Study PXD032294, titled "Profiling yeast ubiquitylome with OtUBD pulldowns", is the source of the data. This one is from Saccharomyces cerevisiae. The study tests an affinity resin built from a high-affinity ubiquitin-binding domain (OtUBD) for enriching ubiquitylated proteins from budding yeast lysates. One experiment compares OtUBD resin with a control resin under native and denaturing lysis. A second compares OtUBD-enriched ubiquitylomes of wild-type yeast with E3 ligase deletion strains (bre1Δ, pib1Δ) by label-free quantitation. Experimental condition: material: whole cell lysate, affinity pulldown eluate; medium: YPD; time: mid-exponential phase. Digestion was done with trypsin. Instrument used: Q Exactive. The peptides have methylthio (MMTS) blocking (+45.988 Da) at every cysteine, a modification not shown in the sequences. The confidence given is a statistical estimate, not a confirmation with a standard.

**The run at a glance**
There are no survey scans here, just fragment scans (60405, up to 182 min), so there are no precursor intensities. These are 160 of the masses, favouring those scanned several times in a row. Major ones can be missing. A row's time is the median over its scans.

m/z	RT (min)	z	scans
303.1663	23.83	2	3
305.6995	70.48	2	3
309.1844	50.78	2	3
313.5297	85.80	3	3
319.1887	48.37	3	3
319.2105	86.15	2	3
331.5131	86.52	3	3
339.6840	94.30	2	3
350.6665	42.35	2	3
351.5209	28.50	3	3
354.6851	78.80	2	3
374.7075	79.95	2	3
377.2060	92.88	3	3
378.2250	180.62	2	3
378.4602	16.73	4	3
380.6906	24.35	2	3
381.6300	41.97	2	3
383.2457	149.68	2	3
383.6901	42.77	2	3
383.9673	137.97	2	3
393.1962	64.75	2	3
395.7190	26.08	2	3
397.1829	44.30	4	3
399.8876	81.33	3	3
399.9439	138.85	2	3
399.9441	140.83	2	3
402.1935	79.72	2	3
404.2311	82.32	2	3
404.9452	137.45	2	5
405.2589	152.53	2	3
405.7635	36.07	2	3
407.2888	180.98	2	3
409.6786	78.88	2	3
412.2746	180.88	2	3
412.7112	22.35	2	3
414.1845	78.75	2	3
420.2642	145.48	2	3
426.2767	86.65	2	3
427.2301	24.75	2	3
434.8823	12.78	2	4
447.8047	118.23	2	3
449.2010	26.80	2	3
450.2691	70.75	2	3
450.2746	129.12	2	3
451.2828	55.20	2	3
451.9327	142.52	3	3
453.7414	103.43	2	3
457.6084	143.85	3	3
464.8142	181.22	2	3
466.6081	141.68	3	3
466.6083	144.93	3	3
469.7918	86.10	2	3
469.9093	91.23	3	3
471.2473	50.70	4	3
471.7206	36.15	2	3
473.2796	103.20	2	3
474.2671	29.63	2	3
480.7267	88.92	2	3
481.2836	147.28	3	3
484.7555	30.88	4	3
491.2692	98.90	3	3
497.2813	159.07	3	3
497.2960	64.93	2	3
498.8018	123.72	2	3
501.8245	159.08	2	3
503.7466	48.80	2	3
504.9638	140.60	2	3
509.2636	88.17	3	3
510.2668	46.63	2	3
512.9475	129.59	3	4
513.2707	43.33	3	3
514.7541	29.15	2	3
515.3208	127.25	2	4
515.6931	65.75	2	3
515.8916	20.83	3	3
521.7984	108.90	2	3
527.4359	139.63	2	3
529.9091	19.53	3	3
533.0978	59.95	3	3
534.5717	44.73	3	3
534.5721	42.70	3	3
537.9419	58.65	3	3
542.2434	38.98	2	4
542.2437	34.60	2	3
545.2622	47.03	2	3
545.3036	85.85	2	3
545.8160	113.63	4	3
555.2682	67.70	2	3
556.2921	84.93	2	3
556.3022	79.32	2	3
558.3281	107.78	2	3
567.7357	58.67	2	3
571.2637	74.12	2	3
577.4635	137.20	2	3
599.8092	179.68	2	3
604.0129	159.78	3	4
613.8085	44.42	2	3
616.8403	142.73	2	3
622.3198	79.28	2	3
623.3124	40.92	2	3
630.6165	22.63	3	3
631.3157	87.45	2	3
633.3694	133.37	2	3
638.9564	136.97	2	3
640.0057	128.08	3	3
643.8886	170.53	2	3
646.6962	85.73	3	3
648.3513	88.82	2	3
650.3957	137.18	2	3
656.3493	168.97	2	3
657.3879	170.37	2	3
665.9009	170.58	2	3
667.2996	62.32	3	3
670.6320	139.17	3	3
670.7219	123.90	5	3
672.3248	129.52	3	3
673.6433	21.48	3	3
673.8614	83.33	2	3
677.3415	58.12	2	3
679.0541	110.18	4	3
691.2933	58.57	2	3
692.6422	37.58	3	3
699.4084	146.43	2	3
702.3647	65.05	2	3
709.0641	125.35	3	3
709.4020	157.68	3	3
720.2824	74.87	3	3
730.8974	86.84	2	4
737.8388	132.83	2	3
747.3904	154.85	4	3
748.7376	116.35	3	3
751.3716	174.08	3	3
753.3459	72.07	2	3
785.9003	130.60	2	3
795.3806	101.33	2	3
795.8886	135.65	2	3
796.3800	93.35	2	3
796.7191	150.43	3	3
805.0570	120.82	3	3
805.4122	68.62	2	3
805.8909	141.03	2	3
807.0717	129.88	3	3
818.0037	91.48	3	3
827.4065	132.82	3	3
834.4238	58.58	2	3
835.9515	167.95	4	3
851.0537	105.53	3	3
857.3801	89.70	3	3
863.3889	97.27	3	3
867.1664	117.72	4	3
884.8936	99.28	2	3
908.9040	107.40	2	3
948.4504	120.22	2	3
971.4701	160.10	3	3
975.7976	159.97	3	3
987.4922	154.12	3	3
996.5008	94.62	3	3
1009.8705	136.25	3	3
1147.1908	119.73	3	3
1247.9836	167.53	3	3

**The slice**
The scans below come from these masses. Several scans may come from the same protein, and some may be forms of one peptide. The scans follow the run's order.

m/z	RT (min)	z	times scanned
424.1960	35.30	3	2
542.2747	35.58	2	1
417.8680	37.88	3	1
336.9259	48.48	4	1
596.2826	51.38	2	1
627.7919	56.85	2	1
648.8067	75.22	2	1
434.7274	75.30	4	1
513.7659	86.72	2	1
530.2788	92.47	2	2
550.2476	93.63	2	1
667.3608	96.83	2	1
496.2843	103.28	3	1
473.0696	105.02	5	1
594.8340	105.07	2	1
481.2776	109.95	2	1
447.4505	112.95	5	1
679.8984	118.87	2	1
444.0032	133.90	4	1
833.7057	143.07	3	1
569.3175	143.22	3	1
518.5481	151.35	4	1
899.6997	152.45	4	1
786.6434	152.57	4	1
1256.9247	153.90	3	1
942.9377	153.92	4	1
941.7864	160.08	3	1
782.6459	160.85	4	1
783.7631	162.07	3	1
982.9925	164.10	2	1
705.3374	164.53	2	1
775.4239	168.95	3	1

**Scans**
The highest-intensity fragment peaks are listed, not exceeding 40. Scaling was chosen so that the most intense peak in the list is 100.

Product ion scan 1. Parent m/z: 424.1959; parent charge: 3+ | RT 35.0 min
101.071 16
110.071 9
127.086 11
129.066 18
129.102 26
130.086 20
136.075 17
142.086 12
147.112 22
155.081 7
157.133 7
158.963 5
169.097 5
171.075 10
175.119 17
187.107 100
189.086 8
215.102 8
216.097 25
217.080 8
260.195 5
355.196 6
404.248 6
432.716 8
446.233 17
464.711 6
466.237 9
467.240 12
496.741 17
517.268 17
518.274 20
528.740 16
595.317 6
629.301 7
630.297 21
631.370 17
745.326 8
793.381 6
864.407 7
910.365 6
Shortlist:
  DVGAAM[Oxidation]DRYEK, probability 90%
From: Arginine--tRNA ligase, cytoplasmic (YDR341C, Q05506)
Assigned peaks:
mz,ion
147.112,y1
595.317,y4
464.711,y7²⁺
528.740,y9²⁺
215.102,b2
129.102,y1-H2O
130.086,y1-NH3
793.381,y6-CH4SO
496.741,y9-CH4SO²⁺
187.107,a2
136.075,immonium Y

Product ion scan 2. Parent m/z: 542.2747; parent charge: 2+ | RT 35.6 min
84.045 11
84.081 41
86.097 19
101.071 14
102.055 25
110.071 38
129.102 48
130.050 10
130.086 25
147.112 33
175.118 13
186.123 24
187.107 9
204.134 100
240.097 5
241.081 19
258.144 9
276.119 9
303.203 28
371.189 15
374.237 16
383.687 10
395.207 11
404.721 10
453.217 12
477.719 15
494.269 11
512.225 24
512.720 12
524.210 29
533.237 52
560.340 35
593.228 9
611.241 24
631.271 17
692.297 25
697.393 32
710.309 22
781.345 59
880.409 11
Shortlist:
  [Acetyl]-SEQHSVAVGK, probability 99%
From: Long-chain-fatty-acid--CoA ligase 3 (FAA3, P39002)
Assigned peaks:
mz,ion
147.112,y1
204.134,y2
303.203,y3
374.237,y4
560.340,y6
697.393,y7
130.050,b1
524.210,b4
611.241,b5
710.309,b6
781.345,b7
880.409,b8
129.102,y1-H2O
130.086,y1-NH3
186.123,y2-H2O
187.107,y2-NH3
404.721,y8-NH3²⁺
241.081,b2-H2O
593.228,b5-H2O
692.297,b6-H2O
102.055,a1
258.144,internal SVA
84.045,immonium E-H2O
84.081,immonium K-NH3
101.071,immonium Q
110.071,immonium H

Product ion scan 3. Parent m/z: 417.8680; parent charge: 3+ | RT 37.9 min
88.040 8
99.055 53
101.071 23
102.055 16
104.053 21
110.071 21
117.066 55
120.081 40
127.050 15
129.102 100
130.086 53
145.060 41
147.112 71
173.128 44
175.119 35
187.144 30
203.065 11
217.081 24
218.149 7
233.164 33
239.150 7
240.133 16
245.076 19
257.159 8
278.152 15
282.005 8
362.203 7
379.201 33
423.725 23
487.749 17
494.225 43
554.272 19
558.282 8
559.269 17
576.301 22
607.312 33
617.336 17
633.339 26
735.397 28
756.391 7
Shortlist:
  GSDEQKIDTMK, probability 99%
From: Coatomer subunit beta (SEC26, P41810)
Assigned peaks:
mz,ion
147.112,y1
278.152,y2
379.201,y3
494.225,y4
607.312,y5
735.397,y6
554.272,y9²⁺
145.060,b2
129.102,y1-H2O
130.086,y1-NH3
423.725,y7-NH3²⁺
487.749,y8-H2O²⁺
127.050,b2-H2O
117.066,a2
203.065,internal SD
217.081,internal DT
245.076,internal DE
257.159,internal QK
88.040,immonium D
101.071,immonium Q
102.055,immonium E
104.053,immonium M

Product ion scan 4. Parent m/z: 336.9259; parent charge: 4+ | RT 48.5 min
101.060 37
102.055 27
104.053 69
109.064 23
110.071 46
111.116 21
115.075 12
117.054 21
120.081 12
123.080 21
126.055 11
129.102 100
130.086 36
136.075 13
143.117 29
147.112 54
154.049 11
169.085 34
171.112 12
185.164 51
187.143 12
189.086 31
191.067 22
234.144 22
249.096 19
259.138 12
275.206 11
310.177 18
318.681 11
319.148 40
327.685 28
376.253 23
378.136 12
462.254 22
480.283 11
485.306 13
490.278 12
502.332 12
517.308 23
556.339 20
Shortlist:
  MSEEHLELTKK, probability 90%
From: IML2-like protein YKR018C (YKR018C, P36114) (or a close relative)
Assigned peaks:
mz,ion
147.112,y1
275.206,y2
376.253,y3
129.102,y1-H2O
130.086,y1-NH3
490.278,y8-H2O²⁺
102.055,immonium E
104.053,immonium M
110.071,immonium H

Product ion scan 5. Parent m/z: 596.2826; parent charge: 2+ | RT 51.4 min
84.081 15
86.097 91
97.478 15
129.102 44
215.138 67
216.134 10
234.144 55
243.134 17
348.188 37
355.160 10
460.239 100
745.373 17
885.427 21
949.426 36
Shortlist:
  LEGM[Oxidation]DGLPESK, probability 90%
From: IML2-like protein YKR018C (YKR018C, P36114) (or a close relative)
Assigned peaks:
mz,ion
234.144,y2
460.239,y4
745.373,y7
949.426,y9
243.134,b2
129.102,y1-H2O
216.134,y2-H2O
885.427,y9-CH4SO
215.138,a2
84.081,immonium K-NH3
86.097,immonium L/I

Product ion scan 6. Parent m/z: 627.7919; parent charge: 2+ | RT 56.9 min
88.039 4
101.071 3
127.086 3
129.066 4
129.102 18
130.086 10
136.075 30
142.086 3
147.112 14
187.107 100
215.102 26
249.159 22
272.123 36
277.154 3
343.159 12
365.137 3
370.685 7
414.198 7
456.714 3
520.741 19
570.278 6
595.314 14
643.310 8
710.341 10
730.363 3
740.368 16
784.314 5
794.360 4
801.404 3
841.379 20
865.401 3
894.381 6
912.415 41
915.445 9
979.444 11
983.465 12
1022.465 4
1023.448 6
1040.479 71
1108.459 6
Relative to scan 1, the neutral mass is about 16.00 Da lighter. Recurring here: that scan's b2, y1 and y4. Shifted by that mass, divided by the ion's charge: that scan's y7²⁺ to 456.714, y9²⁺ to 520.741.
Shortlist:
  DVGAAMDRYEK, probability 99%
From: Arginine--tRNA ligase, cytoplasmic (YDR341C, Q05506)
Assigned peaks:
mz,ion
147.112,y1
595.314,y4
710.341,y5
841.379,y6
912.415,y7
456.714,y7²⁺
983.465,y8
1040.479,y9
520.741,y9²⁺
570.278,y10²⁺
215.102,b2
272.123,b3
343.159,b4
414.198,b5
979.444,b9
1108.459,b10
129.102,y1-H2O
130.086,y1-NH3
1022.465,y9-H2O
1023.448,y9-NH3
88.039,a1
187.107,a2
101.071,internal GA-CO
129.066,internal GA
136.075,immonium Y

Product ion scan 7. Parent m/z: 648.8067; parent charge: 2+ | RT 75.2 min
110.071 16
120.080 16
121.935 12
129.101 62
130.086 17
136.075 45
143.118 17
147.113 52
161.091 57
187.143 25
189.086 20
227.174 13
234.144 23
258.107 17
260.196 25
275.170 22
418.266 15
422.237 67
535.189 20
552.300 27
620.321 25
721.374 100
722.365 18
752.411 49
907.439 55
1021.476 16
Shortlist:
  TSSNWTSDLASK, probability 99%
From: High glucose sensor RGT2 (RGT2, Q12300)
Assigned peaks:
mz,ion
147.113,y1
234.144,y2
418.266,y4
620.321,y6
721.374,y7
907.439,y8
1021.476,y9
189.086,b2
129.101,y1-H2O
130.086,y1-NH3
258.107,b3-H2O
161.091,a2

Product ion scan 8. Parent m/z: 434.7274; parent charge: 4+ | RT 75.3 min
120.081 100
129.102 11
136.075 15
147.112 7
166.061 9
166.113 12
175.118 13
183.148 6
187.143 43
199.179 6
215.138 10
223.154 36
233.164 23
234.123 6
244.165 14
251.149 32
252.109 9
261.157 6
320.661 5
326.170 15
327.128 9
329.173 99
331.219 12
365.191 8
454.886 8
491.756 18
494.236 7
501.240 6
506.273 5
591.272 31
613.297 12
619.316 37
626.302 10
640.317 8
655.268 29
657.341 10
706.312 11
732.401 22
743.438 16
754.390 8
Shortlist:
  FLIHNEPIDPNDRR, probability 99%
From: Long-chain-fatty-acid--CoA ligase 3 (FAA3, P39002)
Assigned peaks:
mz,ion
175.118,y1
331.219,y2
166.113,y2²⁺
657.341,y5
329.173,y5²⁺
491.756,y8²⁺
613.297,y10²⁺
454.886,y11³⁺
261.157,b2
754.390,b6
640.317,y5-NH3
320.661,y5-NH3²⁺
233.164,a2
223.154,internal IH-CO
251.149,internal IH
252.109,internal HN
326.170,internal PID
327.128,internal DPN
365.191,internal IHN
494.236,internal IHNE
120.081,immonium F

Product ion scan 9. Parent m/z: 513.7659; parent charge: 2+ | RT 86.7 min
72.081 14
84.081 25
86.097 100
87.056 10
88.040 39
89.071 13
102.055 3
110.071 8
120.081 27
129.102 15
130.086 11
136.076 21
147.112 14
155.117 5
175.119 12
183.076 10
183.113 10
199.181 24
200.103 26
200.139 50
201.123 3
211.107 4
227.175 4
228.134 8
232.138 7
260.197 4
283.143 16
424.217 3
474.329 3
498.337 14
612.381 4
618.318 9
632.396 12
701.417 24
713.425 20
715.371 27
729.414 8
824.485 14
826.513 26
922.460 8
Shortlist: unassigned

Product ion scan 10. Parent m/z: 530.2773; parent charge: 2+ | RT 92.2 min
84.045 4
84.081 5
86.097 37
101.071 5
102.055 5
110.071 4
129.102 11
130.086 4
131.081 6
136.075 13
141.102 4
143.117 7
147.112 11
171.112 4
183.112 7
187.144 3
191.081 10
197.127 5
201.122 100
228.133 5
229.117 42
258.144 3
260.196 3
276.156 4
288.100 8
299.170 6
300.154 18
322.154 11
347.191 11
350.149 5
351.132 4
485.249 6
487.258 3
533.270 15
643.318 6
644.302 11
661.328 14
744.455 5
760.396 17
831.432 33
Shortlist:
  DLAVQWAEK, probability 99%
From: Arginine--tRNA ligase, cytoplasmic (YDR341C, Q05506)
Assigned peaks:
mz,ion
147.112,y1
276.156,y2
347.191,y3
533.270,y4
661.328,y5
760.396,y6
831.432,y7
229.117,b2
300.154,b3
129.102,y1-H2O
130.086,y1-NH3
258.144,y2-H2O
643.318,y5-H2O
644.302,y5-NH3
201.122,a2
143.117,internal AV-CO
171.112,internal AV
228.133,internal VQ
299.170,internal AVQ
485.249,internal AVQW
84.045,immonium E-H2O
84.081,immonium K-NH3
86.097,immonium L/I
101.071,immonium Q
102.055,immonium E

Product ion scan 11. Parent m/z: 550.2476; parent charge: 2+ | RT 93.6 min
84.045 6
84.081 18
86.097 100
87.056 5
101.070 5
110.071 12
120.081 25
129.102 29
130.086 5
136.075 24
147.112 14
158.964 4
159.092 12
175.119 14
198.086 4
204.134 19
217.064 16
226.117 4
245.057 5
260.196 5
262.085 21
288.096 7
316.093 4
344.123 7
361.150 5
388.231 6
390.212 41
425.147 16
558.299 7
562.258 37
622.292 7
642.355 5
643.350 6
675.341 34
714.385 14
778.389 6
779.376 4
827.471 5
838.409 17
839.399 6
Shortlist:
  M[Oxidation]NYLGDWGK, probability 99%
From: Arginine--tRNA ligase, cytoplasmic (YDR341C, Q05506)
Assigned peaks:
mz,ion
147.112,y1
204.134,y2
390.212,y3
562.258,y5
675.341,y6
838.409,y7
262.085,b2
425.147,b3
129.102,y1-H2O
130.086,y1-NH3
198.086,b2-CH4SO
245.057,b2-NH3
361.150,b3-CH4SO
84.081,immonium K-NH3
86.097,immonium L/I
87.056,immonium N
136.075,immonium Y
159.092,immonium W

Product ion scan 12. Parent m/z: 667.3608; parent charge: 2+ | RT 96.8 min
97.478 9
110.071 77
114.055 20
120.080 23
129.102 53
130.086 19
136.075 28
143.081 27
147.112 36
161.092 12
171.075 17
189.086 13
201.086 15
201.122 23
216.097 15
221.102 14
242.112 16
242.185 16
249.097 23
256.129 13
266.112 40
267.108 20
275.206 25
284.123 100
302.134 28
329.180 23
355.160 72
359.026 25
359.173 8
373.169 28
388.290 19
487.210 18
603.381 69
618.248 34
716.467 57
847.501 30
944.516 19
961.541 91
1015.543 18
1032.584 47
Shortlist:
  [Acetyl]-ASTANMISQLKK, probability 99%
From: Arginine--tRNA ligase, cytoplasmic (YDR341C, Q05506)
Assigned peaks:
mz,ion
147.112,y1
275.206,y2
388.290,y3
603.381,y5
716.467,y6
847.501,y7
961.541,y8
1032.584,y9
114.055,b1
201.086,b2
302.134,b3
373.169,b4
487.210,b5
618.248,b6
129.102,y1-H2O
130.086,y1-NH3
944.516,y8-NH3
1015.543,y9-NH3
284.123,b3-H2O
355.160,b4-H2O
161.092,internal ST-CO
171.075,internal ST-H2O
189.086,internal ST
201.122,internal IS
216.097,internal SQ
242.185,internal LK
329.180,internal ISQ
359.173,internal NMI

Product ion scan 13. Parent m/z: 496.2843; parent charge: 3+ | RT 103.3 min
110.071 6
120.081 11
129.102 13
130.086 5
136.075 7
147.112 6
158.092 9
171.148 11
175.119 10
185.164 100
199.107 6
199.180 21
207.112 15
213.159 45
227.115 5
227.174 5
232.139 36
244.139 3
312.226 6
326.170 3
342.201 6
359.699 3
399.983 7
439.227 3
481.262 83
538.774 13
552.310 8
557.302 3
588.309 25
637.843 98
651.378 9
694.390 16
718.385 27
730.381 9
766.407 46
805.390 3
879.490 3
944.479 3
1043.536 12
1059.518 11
Shortlist:
  VIVVDSRPLFEGR, probability 99%
From: Translation initiation factor eIF2B subunit delta (GCD2, P12754)
Assigned peaks:
mz,ion
175.119,y1
232.139,y2
718.385,y6
359.699,y6²⁺
481.262,y8²⁺
538.774,y9²⁺
588.309,y10²⁺
637.843,y11²⁺
694.390,y12²⁺
213.159,b2
312.226,b3
158.092,y1-NH3
1059.518,y9-NH3
185.164,a2
244.139,internal SR
120.081,immonium F

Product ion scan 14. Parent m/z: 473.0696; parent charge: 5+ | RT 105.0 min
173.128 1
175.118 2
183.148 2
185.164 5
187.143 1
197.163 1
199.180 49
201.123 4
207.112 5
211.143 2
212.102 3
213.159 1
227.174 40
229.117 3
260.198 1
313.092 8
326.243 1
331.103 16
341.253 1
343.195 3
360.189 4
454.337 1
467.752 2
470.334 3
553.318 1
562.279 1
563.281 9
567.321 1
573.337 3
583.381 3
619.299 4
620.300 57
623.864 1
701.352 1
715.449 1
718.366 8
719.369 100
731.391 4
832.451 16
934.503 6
Shortlist:
  KVIIEFSSPNIAKPFHAGHLR, probability 90%
From: Arginine--tRNA ligase, cytoplasmic (YDR341C, Q05506)
Assigned peaks:
mz,ion
175.118,y1
553.318,y5
934.503,y8
467.752,y8²⁺
567.321,y10²⁺
623.864,y11²⁺
341.253,b3
454.337,b4
583.381,b5
211.143,b2-NH3

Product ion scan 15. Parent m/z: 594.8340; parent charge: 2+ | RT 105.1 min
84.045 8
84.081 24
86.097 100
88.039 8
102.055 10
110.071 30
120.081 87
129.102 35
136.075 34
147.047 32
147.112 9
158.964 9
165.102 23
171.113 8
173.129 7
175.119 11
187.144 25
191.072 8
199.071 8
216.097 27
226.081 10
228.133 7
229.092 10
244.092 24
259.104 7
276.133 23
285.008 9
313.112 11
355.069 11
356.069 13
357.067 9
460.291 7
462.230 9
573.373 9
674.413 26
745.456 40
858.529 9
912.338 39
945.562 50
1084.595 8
Shortlist:
  NESLATLALTR, probability 99%
From: Pre-mRNA-splicing factor SYF1 (SYF1, Q04048)
Assigned peaks:
mz,ion
175.119,y1
460.291,y4
573.373,y5
674.413,y6
745.456,y7
858.529,y8
945.562,y9
244.092,b2
226.081,b2-H2O
313.112,b3-H2O
216.097,a2
84.045,immonium E-H2O
86.097,immonium L/I
102.055,immonium E

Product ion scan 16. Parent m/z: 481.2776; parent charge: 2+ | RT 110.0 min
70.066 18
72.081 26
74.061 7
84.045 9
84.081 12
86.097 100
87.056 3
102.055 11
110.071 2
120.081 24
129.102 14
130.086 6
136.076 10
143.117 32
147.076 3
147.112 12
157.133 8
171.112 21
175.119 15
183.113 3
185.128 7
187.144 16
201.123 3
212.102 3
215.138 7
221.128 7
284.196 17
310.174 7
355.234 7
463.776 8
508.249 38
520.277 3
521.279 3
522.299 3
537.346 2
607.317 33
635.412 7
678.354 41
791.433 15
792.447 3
Shortlist:
  GLLAVGFER, probability 99%
From: Arginine--tRNA ligase, cytoplasmic (YDR341C, Q05506)
Assigned peaks:
mz,ion
175.119,y1
508.249,y4
607.317,y5
678.354,y6
791.433,y7
171.112,b2
284.196,b3
355.234,b4
143.117,a2
157.133,internal LA-CO
185.128,internal LA
72.081,immonium V
84.045,immonium E-H2O
86.097,immonium L/I
102.055,immonium E
120.081,immonium F

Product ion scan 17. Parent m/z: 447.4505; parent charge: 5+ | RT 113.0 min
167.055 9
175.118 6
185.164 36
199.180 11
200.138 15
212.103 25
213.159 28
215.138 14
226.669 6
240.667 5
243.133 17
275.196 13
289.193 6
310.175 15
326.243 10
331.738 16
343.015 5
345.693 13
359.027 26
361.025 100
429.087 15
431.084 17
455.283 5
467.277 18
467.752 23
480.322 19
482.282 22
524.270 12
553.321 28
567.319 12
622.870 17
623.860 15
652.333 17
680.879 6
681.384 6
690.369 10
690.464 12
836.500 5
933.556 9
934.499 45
Against scan 14, the neutral mass is about 128.10 Da lighter. Recurring here: that scan's y1, y5, y8, y8²⁺, y10²⁺ and y11²⁺. Shifted by that mass: that scan's b3 to 213.159 (b2 here), b4 to 326.243 (b3 here), b5 to 455.283 (b4 here).
Shortlist:
  VIIEFSSPNIAKPFHAGHLR, probability 99%
From: Arginine--tRNA ligase, cytoplasmic (YDR341C, Q05506)
Assigned peaks:
mz,ion
175.118,y1
482.282,y4
553.321,y5
345.693,y6²⁺
934.499,y8
467.752,y8²⁺
567.319,y10²⁺
623.860,y11²⁺
680.879,y12²⁺
213.159,b2
326.243,b3
455.283,b4
185.164,a2
681.384,y12²⁺ M+1

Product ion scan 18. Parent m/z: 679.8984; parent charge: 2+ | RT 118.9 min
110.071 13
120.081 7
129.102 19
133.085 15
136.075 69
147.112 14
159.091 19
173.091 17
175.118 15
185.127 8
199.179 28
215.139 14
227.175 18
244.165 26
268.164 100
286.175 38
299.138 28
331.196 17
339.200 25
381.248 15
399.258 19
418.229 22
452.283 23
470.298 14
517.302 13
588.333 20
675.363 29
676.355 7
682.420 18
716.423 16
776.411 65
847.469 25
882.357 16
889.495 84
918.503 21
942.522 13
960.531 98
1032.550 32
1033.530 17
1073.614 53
Shortlist:
  ATILALTSAVSSPK, probability 99%
From: Translation initiation factor eIF2B subunit delta (GCD2, P12754)
Assigned peaks:
mz,ion
147.112,y1
244.165,y2
331.196,y3
418.229,y4
588.333,y6
675.363,y7
776.411,y8
889.495,y9
960.531,y10
1073.614,y11
173.091,b2
286.175,b3
399.258,b4
470.298,b5
129.102,y1-H2O
942.522,y10-H2O
268.164,b3-H2O
381.248,b4-H2O
452.283,b5-H2O
185.127,internal LA
199.179,internal IL-CO
215.139,internal TI
227.175,internal IL

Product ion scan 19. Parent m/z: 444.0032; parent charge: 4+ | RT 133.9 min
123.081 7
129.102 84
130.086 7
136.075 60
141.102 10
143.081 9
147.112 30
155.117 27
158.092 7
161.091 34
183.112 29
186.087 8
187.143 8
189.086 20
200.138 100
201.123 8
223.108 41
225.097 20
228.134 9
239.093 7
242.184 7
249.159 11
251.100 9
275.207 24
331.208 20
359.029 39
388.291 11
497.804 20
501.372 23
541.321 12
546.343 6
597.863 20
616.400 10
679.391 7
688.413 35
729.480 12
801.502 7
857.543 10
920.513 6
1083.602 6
Shortlist:
  NLTSYLSHQIDLLKK, probability 99%
From: Translation initiation factor eIF2B subunit delta (GCD2, P12754)
Assigned peaks:
mz,ion
147.112,y1
275.207,y2
388.291,y3
501.372,y4
616.400,y5
729.480,y6
857.543,y7
497.804,y8²⁺
541.321,y9²⁺
597.863,y10²⁺
679.391,y11²⁺
228.134,b2
129.102,y1-H2O
130.086,y1-NH3
200.138,a2
161.091,internal TS-CO
183.112,internal LS-H2O
189.086,internal TS
201.123,internal LS
223.108,internal SY-CO
225.097,internal SH
242.184,internal LK
251.100,internal SY
136.075,immonium Y

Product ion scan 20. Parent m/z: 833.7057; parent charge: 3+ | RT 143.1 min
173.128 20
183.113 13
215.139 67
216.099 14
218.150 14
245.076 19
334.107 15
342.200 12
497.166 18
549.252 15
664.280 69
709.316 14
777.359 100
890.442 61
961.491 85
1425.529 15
Shortlist:
  AM[Oxidation]DYVLDDNADEGLALLDESDAK, probability 90%
From: IML2-like protein YKR018C (YKR018C, P36114) (or a close relative)
Assigned peaks:
mz,ion
218.150,y2
549.252,y5
664.280,y6
777.359,y7
890.442,y8
961.491,y9
334.107,b3
497.166,b4
709.316,b6
1425.529,b13
245.076,internal DE
342.200,internal LLD

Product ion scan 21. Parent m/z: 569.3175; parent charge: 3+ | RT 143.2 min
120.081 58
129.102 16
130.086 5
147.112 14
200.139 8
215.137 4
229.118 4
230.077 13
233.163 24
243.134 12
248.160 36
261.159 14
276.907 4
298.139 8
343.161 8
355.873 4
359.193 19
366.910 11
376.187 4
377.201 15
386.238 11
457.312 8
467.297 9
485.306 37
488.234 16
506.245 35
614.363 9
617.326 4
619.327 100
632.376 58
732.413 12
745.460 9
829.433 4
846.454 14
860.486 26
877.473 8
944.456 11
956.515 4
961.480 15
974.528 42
Shortlist:
  KGTVVFLDNILEETK, probability 99%
From: Arginine--tRNA ligase, cytoplasmic (YDR341C, Q05506)
Assigned peaks:
mz,ion
147.112,y1
248.160,y2
377.201,y3
506.245,y4
619.327,y5
732.413,y6
846.454,y7
961.480,y8
386.238,b4
485.306,b5
632.376,b6
745.460,b7
860.486,b8
974.528,b9
129.102,y1-H2O
130.086,y1-NH3
359.193,y3-H2O
488.234,y4-H2O
829.433,y7-NH3
944.456,y8-NH3
467.297,b5-H2O
614.363,b6-H2O
956.515,b9-H2O
457.312,a5
215.137,internal LE-CO
229.118,internal LD
230.077,internal DN
233.163,internal FL-CO
243.134,internal LE
261.159,internal FL
343.161,internal LDN
376.187,internal FLD
120.081,immonium F

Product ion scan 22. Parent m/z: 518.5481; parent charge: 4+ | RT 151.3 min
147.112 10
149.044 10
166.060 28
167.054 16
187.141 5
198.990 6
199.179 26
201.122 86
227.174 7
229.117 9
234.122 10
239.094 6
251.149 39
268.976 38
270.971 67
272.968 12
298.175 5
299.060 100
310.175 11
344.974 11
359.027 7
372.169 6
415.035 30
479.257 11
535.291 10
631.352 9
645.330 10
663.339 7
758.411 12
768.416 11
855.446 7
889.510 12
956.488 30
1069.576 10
Shortlist:
  DLIHPSILLLTSHLAHYK, probability 99%
From: Translation initiation factor eIF2B subunit delta (GCD2, P12754)
Assigned peaks:
mz,ion
147.112,y1
310.175,y2
631.352,y5
768.416,y6
855.446,y7
956.488,y8
1069.576,y9
535.291,y9²⁺
229.117,b2
479.257,b4
663.339,b6
889.510,b8
645.330,b6-H2O
758.411,b7-H2O
201.122,a2
298.175,internal PSI

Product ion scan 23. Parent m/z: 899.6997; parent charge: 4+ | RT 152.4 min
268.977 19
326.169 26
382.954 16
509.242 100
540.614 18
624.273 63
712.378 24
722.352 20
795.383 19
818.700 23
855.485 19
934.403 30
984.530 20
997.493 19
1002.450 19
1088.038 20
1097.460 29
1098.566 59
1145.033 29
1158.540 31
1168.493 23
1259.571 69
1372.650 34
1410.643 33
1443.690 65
Shortlist:
  AKKEELGVENPLDGIATSPVHEIAYFYN[Deamidated]GYNR, probability 90%
From: IML2-like protein YKR018C (YKR018C, P36114)
Assigned peaks:
mz,ion
509.242,y4
624.273,y5
934.403,y7
1097.460,y8
1168.493,y9
1410.643,y11
855.485,b8
984.530,b9
1098.566,b10
712.378,b13²⁺
326.169,internal PLD

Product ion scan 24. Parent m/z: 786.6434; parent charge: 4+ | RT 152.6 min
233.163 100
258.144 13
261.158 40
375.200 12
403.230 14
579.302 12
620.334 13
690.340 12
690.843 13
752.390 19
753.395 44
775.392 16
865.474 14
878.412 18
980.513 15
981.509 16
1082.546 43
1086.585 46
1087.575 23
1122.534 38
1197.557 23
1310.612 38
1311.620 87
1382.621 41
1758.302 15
Shortlist:
  YAQIEHPEEVADLVGISAVMIQDM[Oxidation]QGKR, probability 60%
From: Arginine--tRNA ligase, cytoplasmic (YDR341C, Q05506), if the peptide is right
Assigned peaks:
mz,ion
878.412,y7
1122.534,y9
690.340,y12²⁺
775.392,y14²⁺
1382.621,b12
690.843,y12²⁺ M+1

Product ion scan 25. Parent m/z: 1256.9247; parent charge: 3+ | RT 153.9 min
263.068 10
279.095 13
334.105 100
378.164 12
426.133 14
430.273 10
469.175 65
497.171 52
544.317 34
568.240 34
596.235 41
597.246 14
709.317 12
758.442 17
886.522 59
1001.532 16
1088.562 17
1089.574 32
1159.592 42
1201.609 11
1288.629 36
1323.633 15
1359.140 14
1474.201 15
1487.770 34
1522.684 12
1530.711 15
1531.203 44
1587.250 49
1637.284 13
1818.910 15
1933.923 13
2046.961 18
Against scan 20, this peptide measures about 1269.66 Da heavier. Shared peaks include that scan's b3, b4 and b6. Moved by the same mass: scan 20's y5 to 1818.910 (y17 here), y6 to 1933.923 (y18 here).
Shortlist:
  AM[Oxidation]DYVLDDNADEGLALLDESDAKEASDQTINALAR, probability 90%
From: IML2-like protein YKR018C (YKR018C, P36114) (or a close relative)
Assigned peaks:
mz,ion
430.273,y4
544.317,y5
758.442,y7
886.522,y8
1001.532,y9
1088.562,y10
1159.592,y11
1288.629,y12
1487.770,y14
1818.910,y17
1933.923,y18
2046.961,y19
1530.711,y29²⁺
1587.250,y30²⁺
334.105,b3
497.171,b4
596.235,b5
709.317,b6
469.175,a4
568.240,a5
263.068,internal M[Oxidation]D
279.095,internal DY
378.164,internal DYV
426.133,internal M[Oxidation]DY
1531.203,y29²⁺ M+1

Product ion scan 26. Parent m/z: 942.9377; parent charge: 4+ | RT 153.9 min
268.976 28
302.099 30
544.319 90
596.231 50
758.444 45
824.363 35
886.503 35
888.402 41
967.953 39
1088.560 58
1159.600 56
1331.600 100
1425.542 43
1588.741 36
Same neutral mass as scan 25, at another charge and at about the same time. The peaks in common include that scan's b5, y5, y7, y8, y10 and y11.
Shortlist:
  AM[Oxidation]DYVLDDNADEGLALLDESDAKEASDQTINALAR, probability 60%
From: IML2-like protein YKR018C (YKR018C, P36114) (or a close relative), if the peptide is right
Assigned peaks:
mz,ion
544.319,y5
758.444,y7
886.503,y8
1088.560,y10
1159.600,y11
596.231,b5
1425.542,b13
302.099,internal DEG

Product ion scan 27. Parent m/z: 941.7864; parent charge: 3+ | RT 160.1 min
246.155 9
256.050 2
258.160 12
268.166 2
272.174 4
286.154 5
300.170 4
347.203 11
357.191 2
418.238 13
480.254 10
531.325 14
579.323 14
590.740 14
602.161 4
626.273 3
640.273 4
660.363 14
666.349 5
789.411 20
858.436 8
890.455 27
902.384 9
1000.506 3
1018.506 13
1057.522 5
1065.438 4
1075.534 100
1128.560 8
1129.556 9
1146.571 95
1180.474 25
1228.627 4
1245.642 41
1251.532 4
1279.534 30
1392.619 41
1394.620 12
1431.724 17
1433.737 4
Shortlist:
  LTHQVSSCYDVLWVAGQTEELATAR, probability 99%
From: Arginine--tRNA ligase, cytoplasmic (YDR341C, Q05506)
Assigned peaks:
mz,ion
246.155,y2
347.203,y3
418.238,y4
531.325,y5
660.363,y6
789.411,y7
890.455,y8
1018.506,y9
1075.534,y10
1146.571,y11
1245.642,y12
1431.724,y13
480.254,b4
579.323,b5
666.349,b6
902.384,b8
1065.438,b9
1180.474,b10
590.740,b10²⁺
1279.534,b11
640.273,b11²⁺
1392.619,b12
1000.506,y9-H2O
1057.522,y10-H2O
1128.560,y11-H2O
1129.556,y11-NH3
1228.627,y12-NH3
258.160,internal WV-CO
272.174,internal LW-CO
286.154,internal WV
300.170,internal LW
357.191,internal WVA

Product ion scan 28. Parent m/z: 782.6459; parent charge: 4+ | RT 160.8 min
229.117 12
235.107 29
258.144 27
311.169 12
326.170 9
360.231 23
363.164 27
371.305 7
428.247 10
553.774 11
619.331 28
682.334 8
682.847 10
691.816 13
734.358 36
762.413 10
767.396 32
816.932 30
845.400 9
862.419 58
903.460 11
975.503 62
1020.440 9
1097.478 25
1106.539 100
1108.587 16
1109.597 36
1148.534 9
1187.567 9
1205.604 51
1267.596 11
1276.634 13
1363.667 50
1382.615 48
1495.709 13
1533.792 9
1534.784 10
Shortlist:
  YAQIEHPEEVADLVGISAVMIQDMQGKR, probability 99%
From: Arginine--tRNA ligase, cytoplasmic (YDR341C, Q05506)
Assigned peaks:
mz,ion
360.231,y3
619.331,y5
734.358,y6
862.419,y7
975.503,y8
1106.539,y9
553.774,y9²⁺
1205.604,y10
1276.634,y11
1363.667,y12
682.334,y12²⁺
1533.792,y14
767.396,y14²⁺
816.932,y15²⁺
235.107,b2
363.164,b3
1097.478,b9
1267.596,b11
1382.615,b12
691.816,b12²⁺
1495.709,b13
845.400,y7-NH3
229.117,internal EV
258.144,internal GIS
1534.784,y14 M+1

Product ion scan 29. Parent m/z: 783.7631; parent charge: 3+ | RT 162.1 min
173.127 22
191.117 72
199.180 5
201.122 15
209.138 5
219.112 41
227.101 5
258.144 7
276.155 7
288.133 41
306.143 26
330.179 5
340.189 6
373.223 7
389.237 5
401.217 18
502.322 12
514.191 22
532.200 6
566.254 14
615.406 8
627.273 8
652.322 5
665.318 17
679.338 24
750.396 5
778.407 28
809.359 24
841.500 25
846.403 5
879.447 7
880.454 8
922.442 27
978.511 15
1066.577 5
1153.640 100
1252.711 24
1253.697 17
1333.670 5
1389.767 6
Shortlist:
  AFSILEDALHVPTNPEILLEK, probability 99%
From: Pre-mRNA-splicing factor SYF1 (SYF1, Q04048)
Assigned peaks:
mz,ion
276.155,y2
389.237,y3
502.322,y4
615.406,y5
841.500,y7
1153.640,y10
1252.711,y11
1389.767,y12
219.112,b2
306.143,b3
258.144,y2-H2O
288.133,b3-H2O
401.217,b4-H2O
191.117,a2
173.127,internal SI-CO
201.122,internal SI
227.101,internal PE

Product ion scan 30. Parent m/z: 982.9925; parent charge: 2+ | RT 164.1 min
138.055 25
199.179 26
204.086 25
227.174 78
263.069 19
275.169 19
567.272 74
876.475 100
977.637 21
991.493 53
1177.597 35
Shortlist:
  LLLDM[Oxidation]WWDPVLYEQK, probability 90%
From: Probable alpha-1,6-mannosyltransferase MNN10 (MNN10, P50108)
Assigned peaks:
mz,ion
275.169,y2
567.272,y4
876.475,y7
991.493,y8
227.174,b2
199.179,a2
263.069,internal DM[Oxidation]

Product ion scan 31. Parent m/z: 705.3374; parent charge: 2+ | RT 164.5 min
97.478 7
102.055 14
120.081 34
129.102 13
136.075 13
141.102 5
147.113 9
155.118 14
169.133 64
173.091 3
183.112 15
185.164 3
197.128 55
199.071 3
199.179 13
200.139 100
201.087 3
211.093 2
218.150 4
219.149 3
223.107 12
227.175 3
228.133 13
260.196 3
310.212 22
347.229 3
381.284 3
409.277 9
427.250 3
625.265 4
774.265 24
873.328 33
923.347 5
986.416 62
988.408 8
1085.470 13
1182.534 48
Shortlist:
  NIPVLVCCESLK, probability 99%
From: Translation initiation factor eIF2B subunit delta (GCD2, P12754)
Assigned peaks:
mz,ion
147.113,y1
260.196,y2
347.229,y3
625.265,y5
774.265,y6
873.328,y7
986.416,y8
1085.470,y9
1182.534,y10
228.133,b2
129.102,y1-H2O
200.139,a2
169.133,internal PV-CO
197.128,internal PV
310.212,internal IPV
409.277,internal PVLV
102.055,immonium E

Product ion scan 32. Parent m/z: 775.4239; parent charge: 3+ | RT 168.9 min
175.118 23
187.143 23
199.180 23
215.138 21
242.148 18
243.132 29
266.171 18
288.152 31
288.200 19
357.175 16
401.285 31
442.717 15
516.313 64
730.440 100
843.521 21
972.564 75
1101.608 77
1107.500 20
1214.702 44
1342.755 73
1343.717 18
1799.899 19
Shortlist:
  IQDINANNVGALEELTLDILR, probability 99%
From: Coatomer subunit beta (SEC26, P41810)
Assigned peaks:
mz,ion
175.118,y1
288.200,y2
401.285,y3
516.313,y4
730.440,y6
843.521,y7
972.564,y8
1101.608,y9
1214.702,y10
1342.755,y12
242.148,b2
357.175,b3
187.143,internal LT-CO
215.138,internal LT
243.132,internal LE

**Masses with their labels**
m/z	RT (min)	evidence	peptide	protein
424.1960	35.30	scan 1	DVGAAM[Oxidation]DRYEK	YDR341C
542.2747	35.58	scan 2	[Acetyl]-SEQHSVAVGK	FAA3
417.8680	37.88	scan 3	GSDEQKIDTMK	SEC26
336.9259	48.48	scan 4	MSEEHLELTKK	YKR018C (or a close relative)
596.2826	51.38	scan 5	LEGM[Oxidation]DGLPESK	YKR018C (or a close relative)
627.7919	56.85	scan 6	DVGAAMDRYEK	YDR341C
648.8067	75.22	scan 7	TSSNWTSDLASK	RGT2
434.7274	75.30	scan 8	FLIHNEPIDPNDRR	FAA3
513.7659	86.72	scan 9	unknown	-
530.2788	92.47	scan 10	DLAVQWAEK	YDR341C
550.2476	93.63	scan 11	M[Oxidation]NYLGDWGK	YDR341C
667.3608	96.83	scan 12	[Acetyl]-ASTANMISQLKK	YDR341C
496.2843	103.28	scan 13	VIVVDSRPLFEGR	GCD2
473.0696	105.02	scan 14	KVIIEFSSPNIAKPFHAGHLR	YDR341C
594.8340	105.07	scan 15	NESLATLALTR	SYF1
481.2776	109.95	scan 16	GLLAVGFER	YDR341C
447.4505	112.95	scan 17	VIIEFSSPNIAKPFHAGHLR	YDR341C
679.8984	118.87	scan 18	ATILALTSAVSSPK	GCD2
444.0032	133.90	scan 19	NLTSYLSHQIDLLKK	GCD2
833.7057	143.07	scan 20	AM[Oxidation]DYVLDDNADEGLALLDESDAK	YKR018C (or a close relative)
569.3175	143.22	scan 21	KGTVVFLDNILEETK	YDR341C
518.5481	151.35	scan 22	DLIHPSILLLTSHLAHYK	GCD2
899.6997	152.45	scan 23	AKKEELGVENPLDGIATSPVHEIAYFYN[Deamidated]GYNR	YKR018C
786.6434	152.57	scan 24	YAQIEHPEEVADLVGISAVMIQDM[Oxidation]QGKR (uncertain)	YDR341C, if the peptide is right
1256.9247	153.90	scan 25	AM[Oxidation]DYVLDDNADEGLALLDESDAKEASDQTINALAR	YKR018C (or a close relative)
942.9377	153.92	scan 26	AM[Oxidation]DYVLDDNADEGLALLDESDAKEASDQTINALAR (uncertain)	YKR018C (or a close relative), if the peptide is right
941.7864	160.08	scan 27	LTHQVSSCYDVLWVAGQTEELATAR	YDR341C
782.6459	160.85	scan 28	YAQIEHPEEVADLVGISAVMIQDMQGKR	YDR341C
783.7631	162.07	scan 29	AFSILEDALHVPTNPEILLEK	SYF1
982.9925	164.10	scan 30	LLLDM[Oxidation]WWDPVLYEQK	MNN10
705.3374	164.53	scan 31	NIPVLVCCESLK	GCD2
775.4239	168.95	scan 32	IQDINANNVGALEELTLDILR	SEC26

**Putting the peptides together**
- Scans 1, 6, 10, 11, 12, 14, 16, 17, 21, 27 and 28: 10 peptides of Arginine--tRNA ligase, cytoplasmic (YDR341C, Q05506). These scans cover residues 2-13, 85-93, 144-164, 186-194, 197-205, 351-361, 412-426, 440-467 and 557-581 of its 607 residues. Scan 24 may belong here too.
- Scans 2 and 8: 2 peptides of Long-chain-fatty-acid--CoA ligase 3 (FAA3, P39002). These scans cover residues 2-11 and 199-212 of its 694 residues.
- Scans 3 and 32: 2 peptides of Coatomer subunit beta (SEC26, P41810). These scans cover residues 35-45 and 308-328 of its 973 residues.
- Scans 4, 5, 20, 23 and 25: 5 peptides of IML2-like protein YKR018C (YKR018C, P36114). These scans cover residues 38-72, 555-597 and 681-691 of its 725 residues. 4 of the peptides could also come from a close relative. Scan 26 may belong here too.
- Scans 13, 18, 19, 22 and 31: 5 peptides of Translation initiation factor eIF2B subunit delta (GCD2, P12754). These scans cover residues 120-133, 268-285, 318-332, 426-438 and 500-511 of its 651 residues.
- Scans 15 and 29: 2 peptides of Pre-mRNA-splicing factor SYF1 (SYF1, Q04048). These scans cover residues 228-238 and 504-524 of its 859 residues.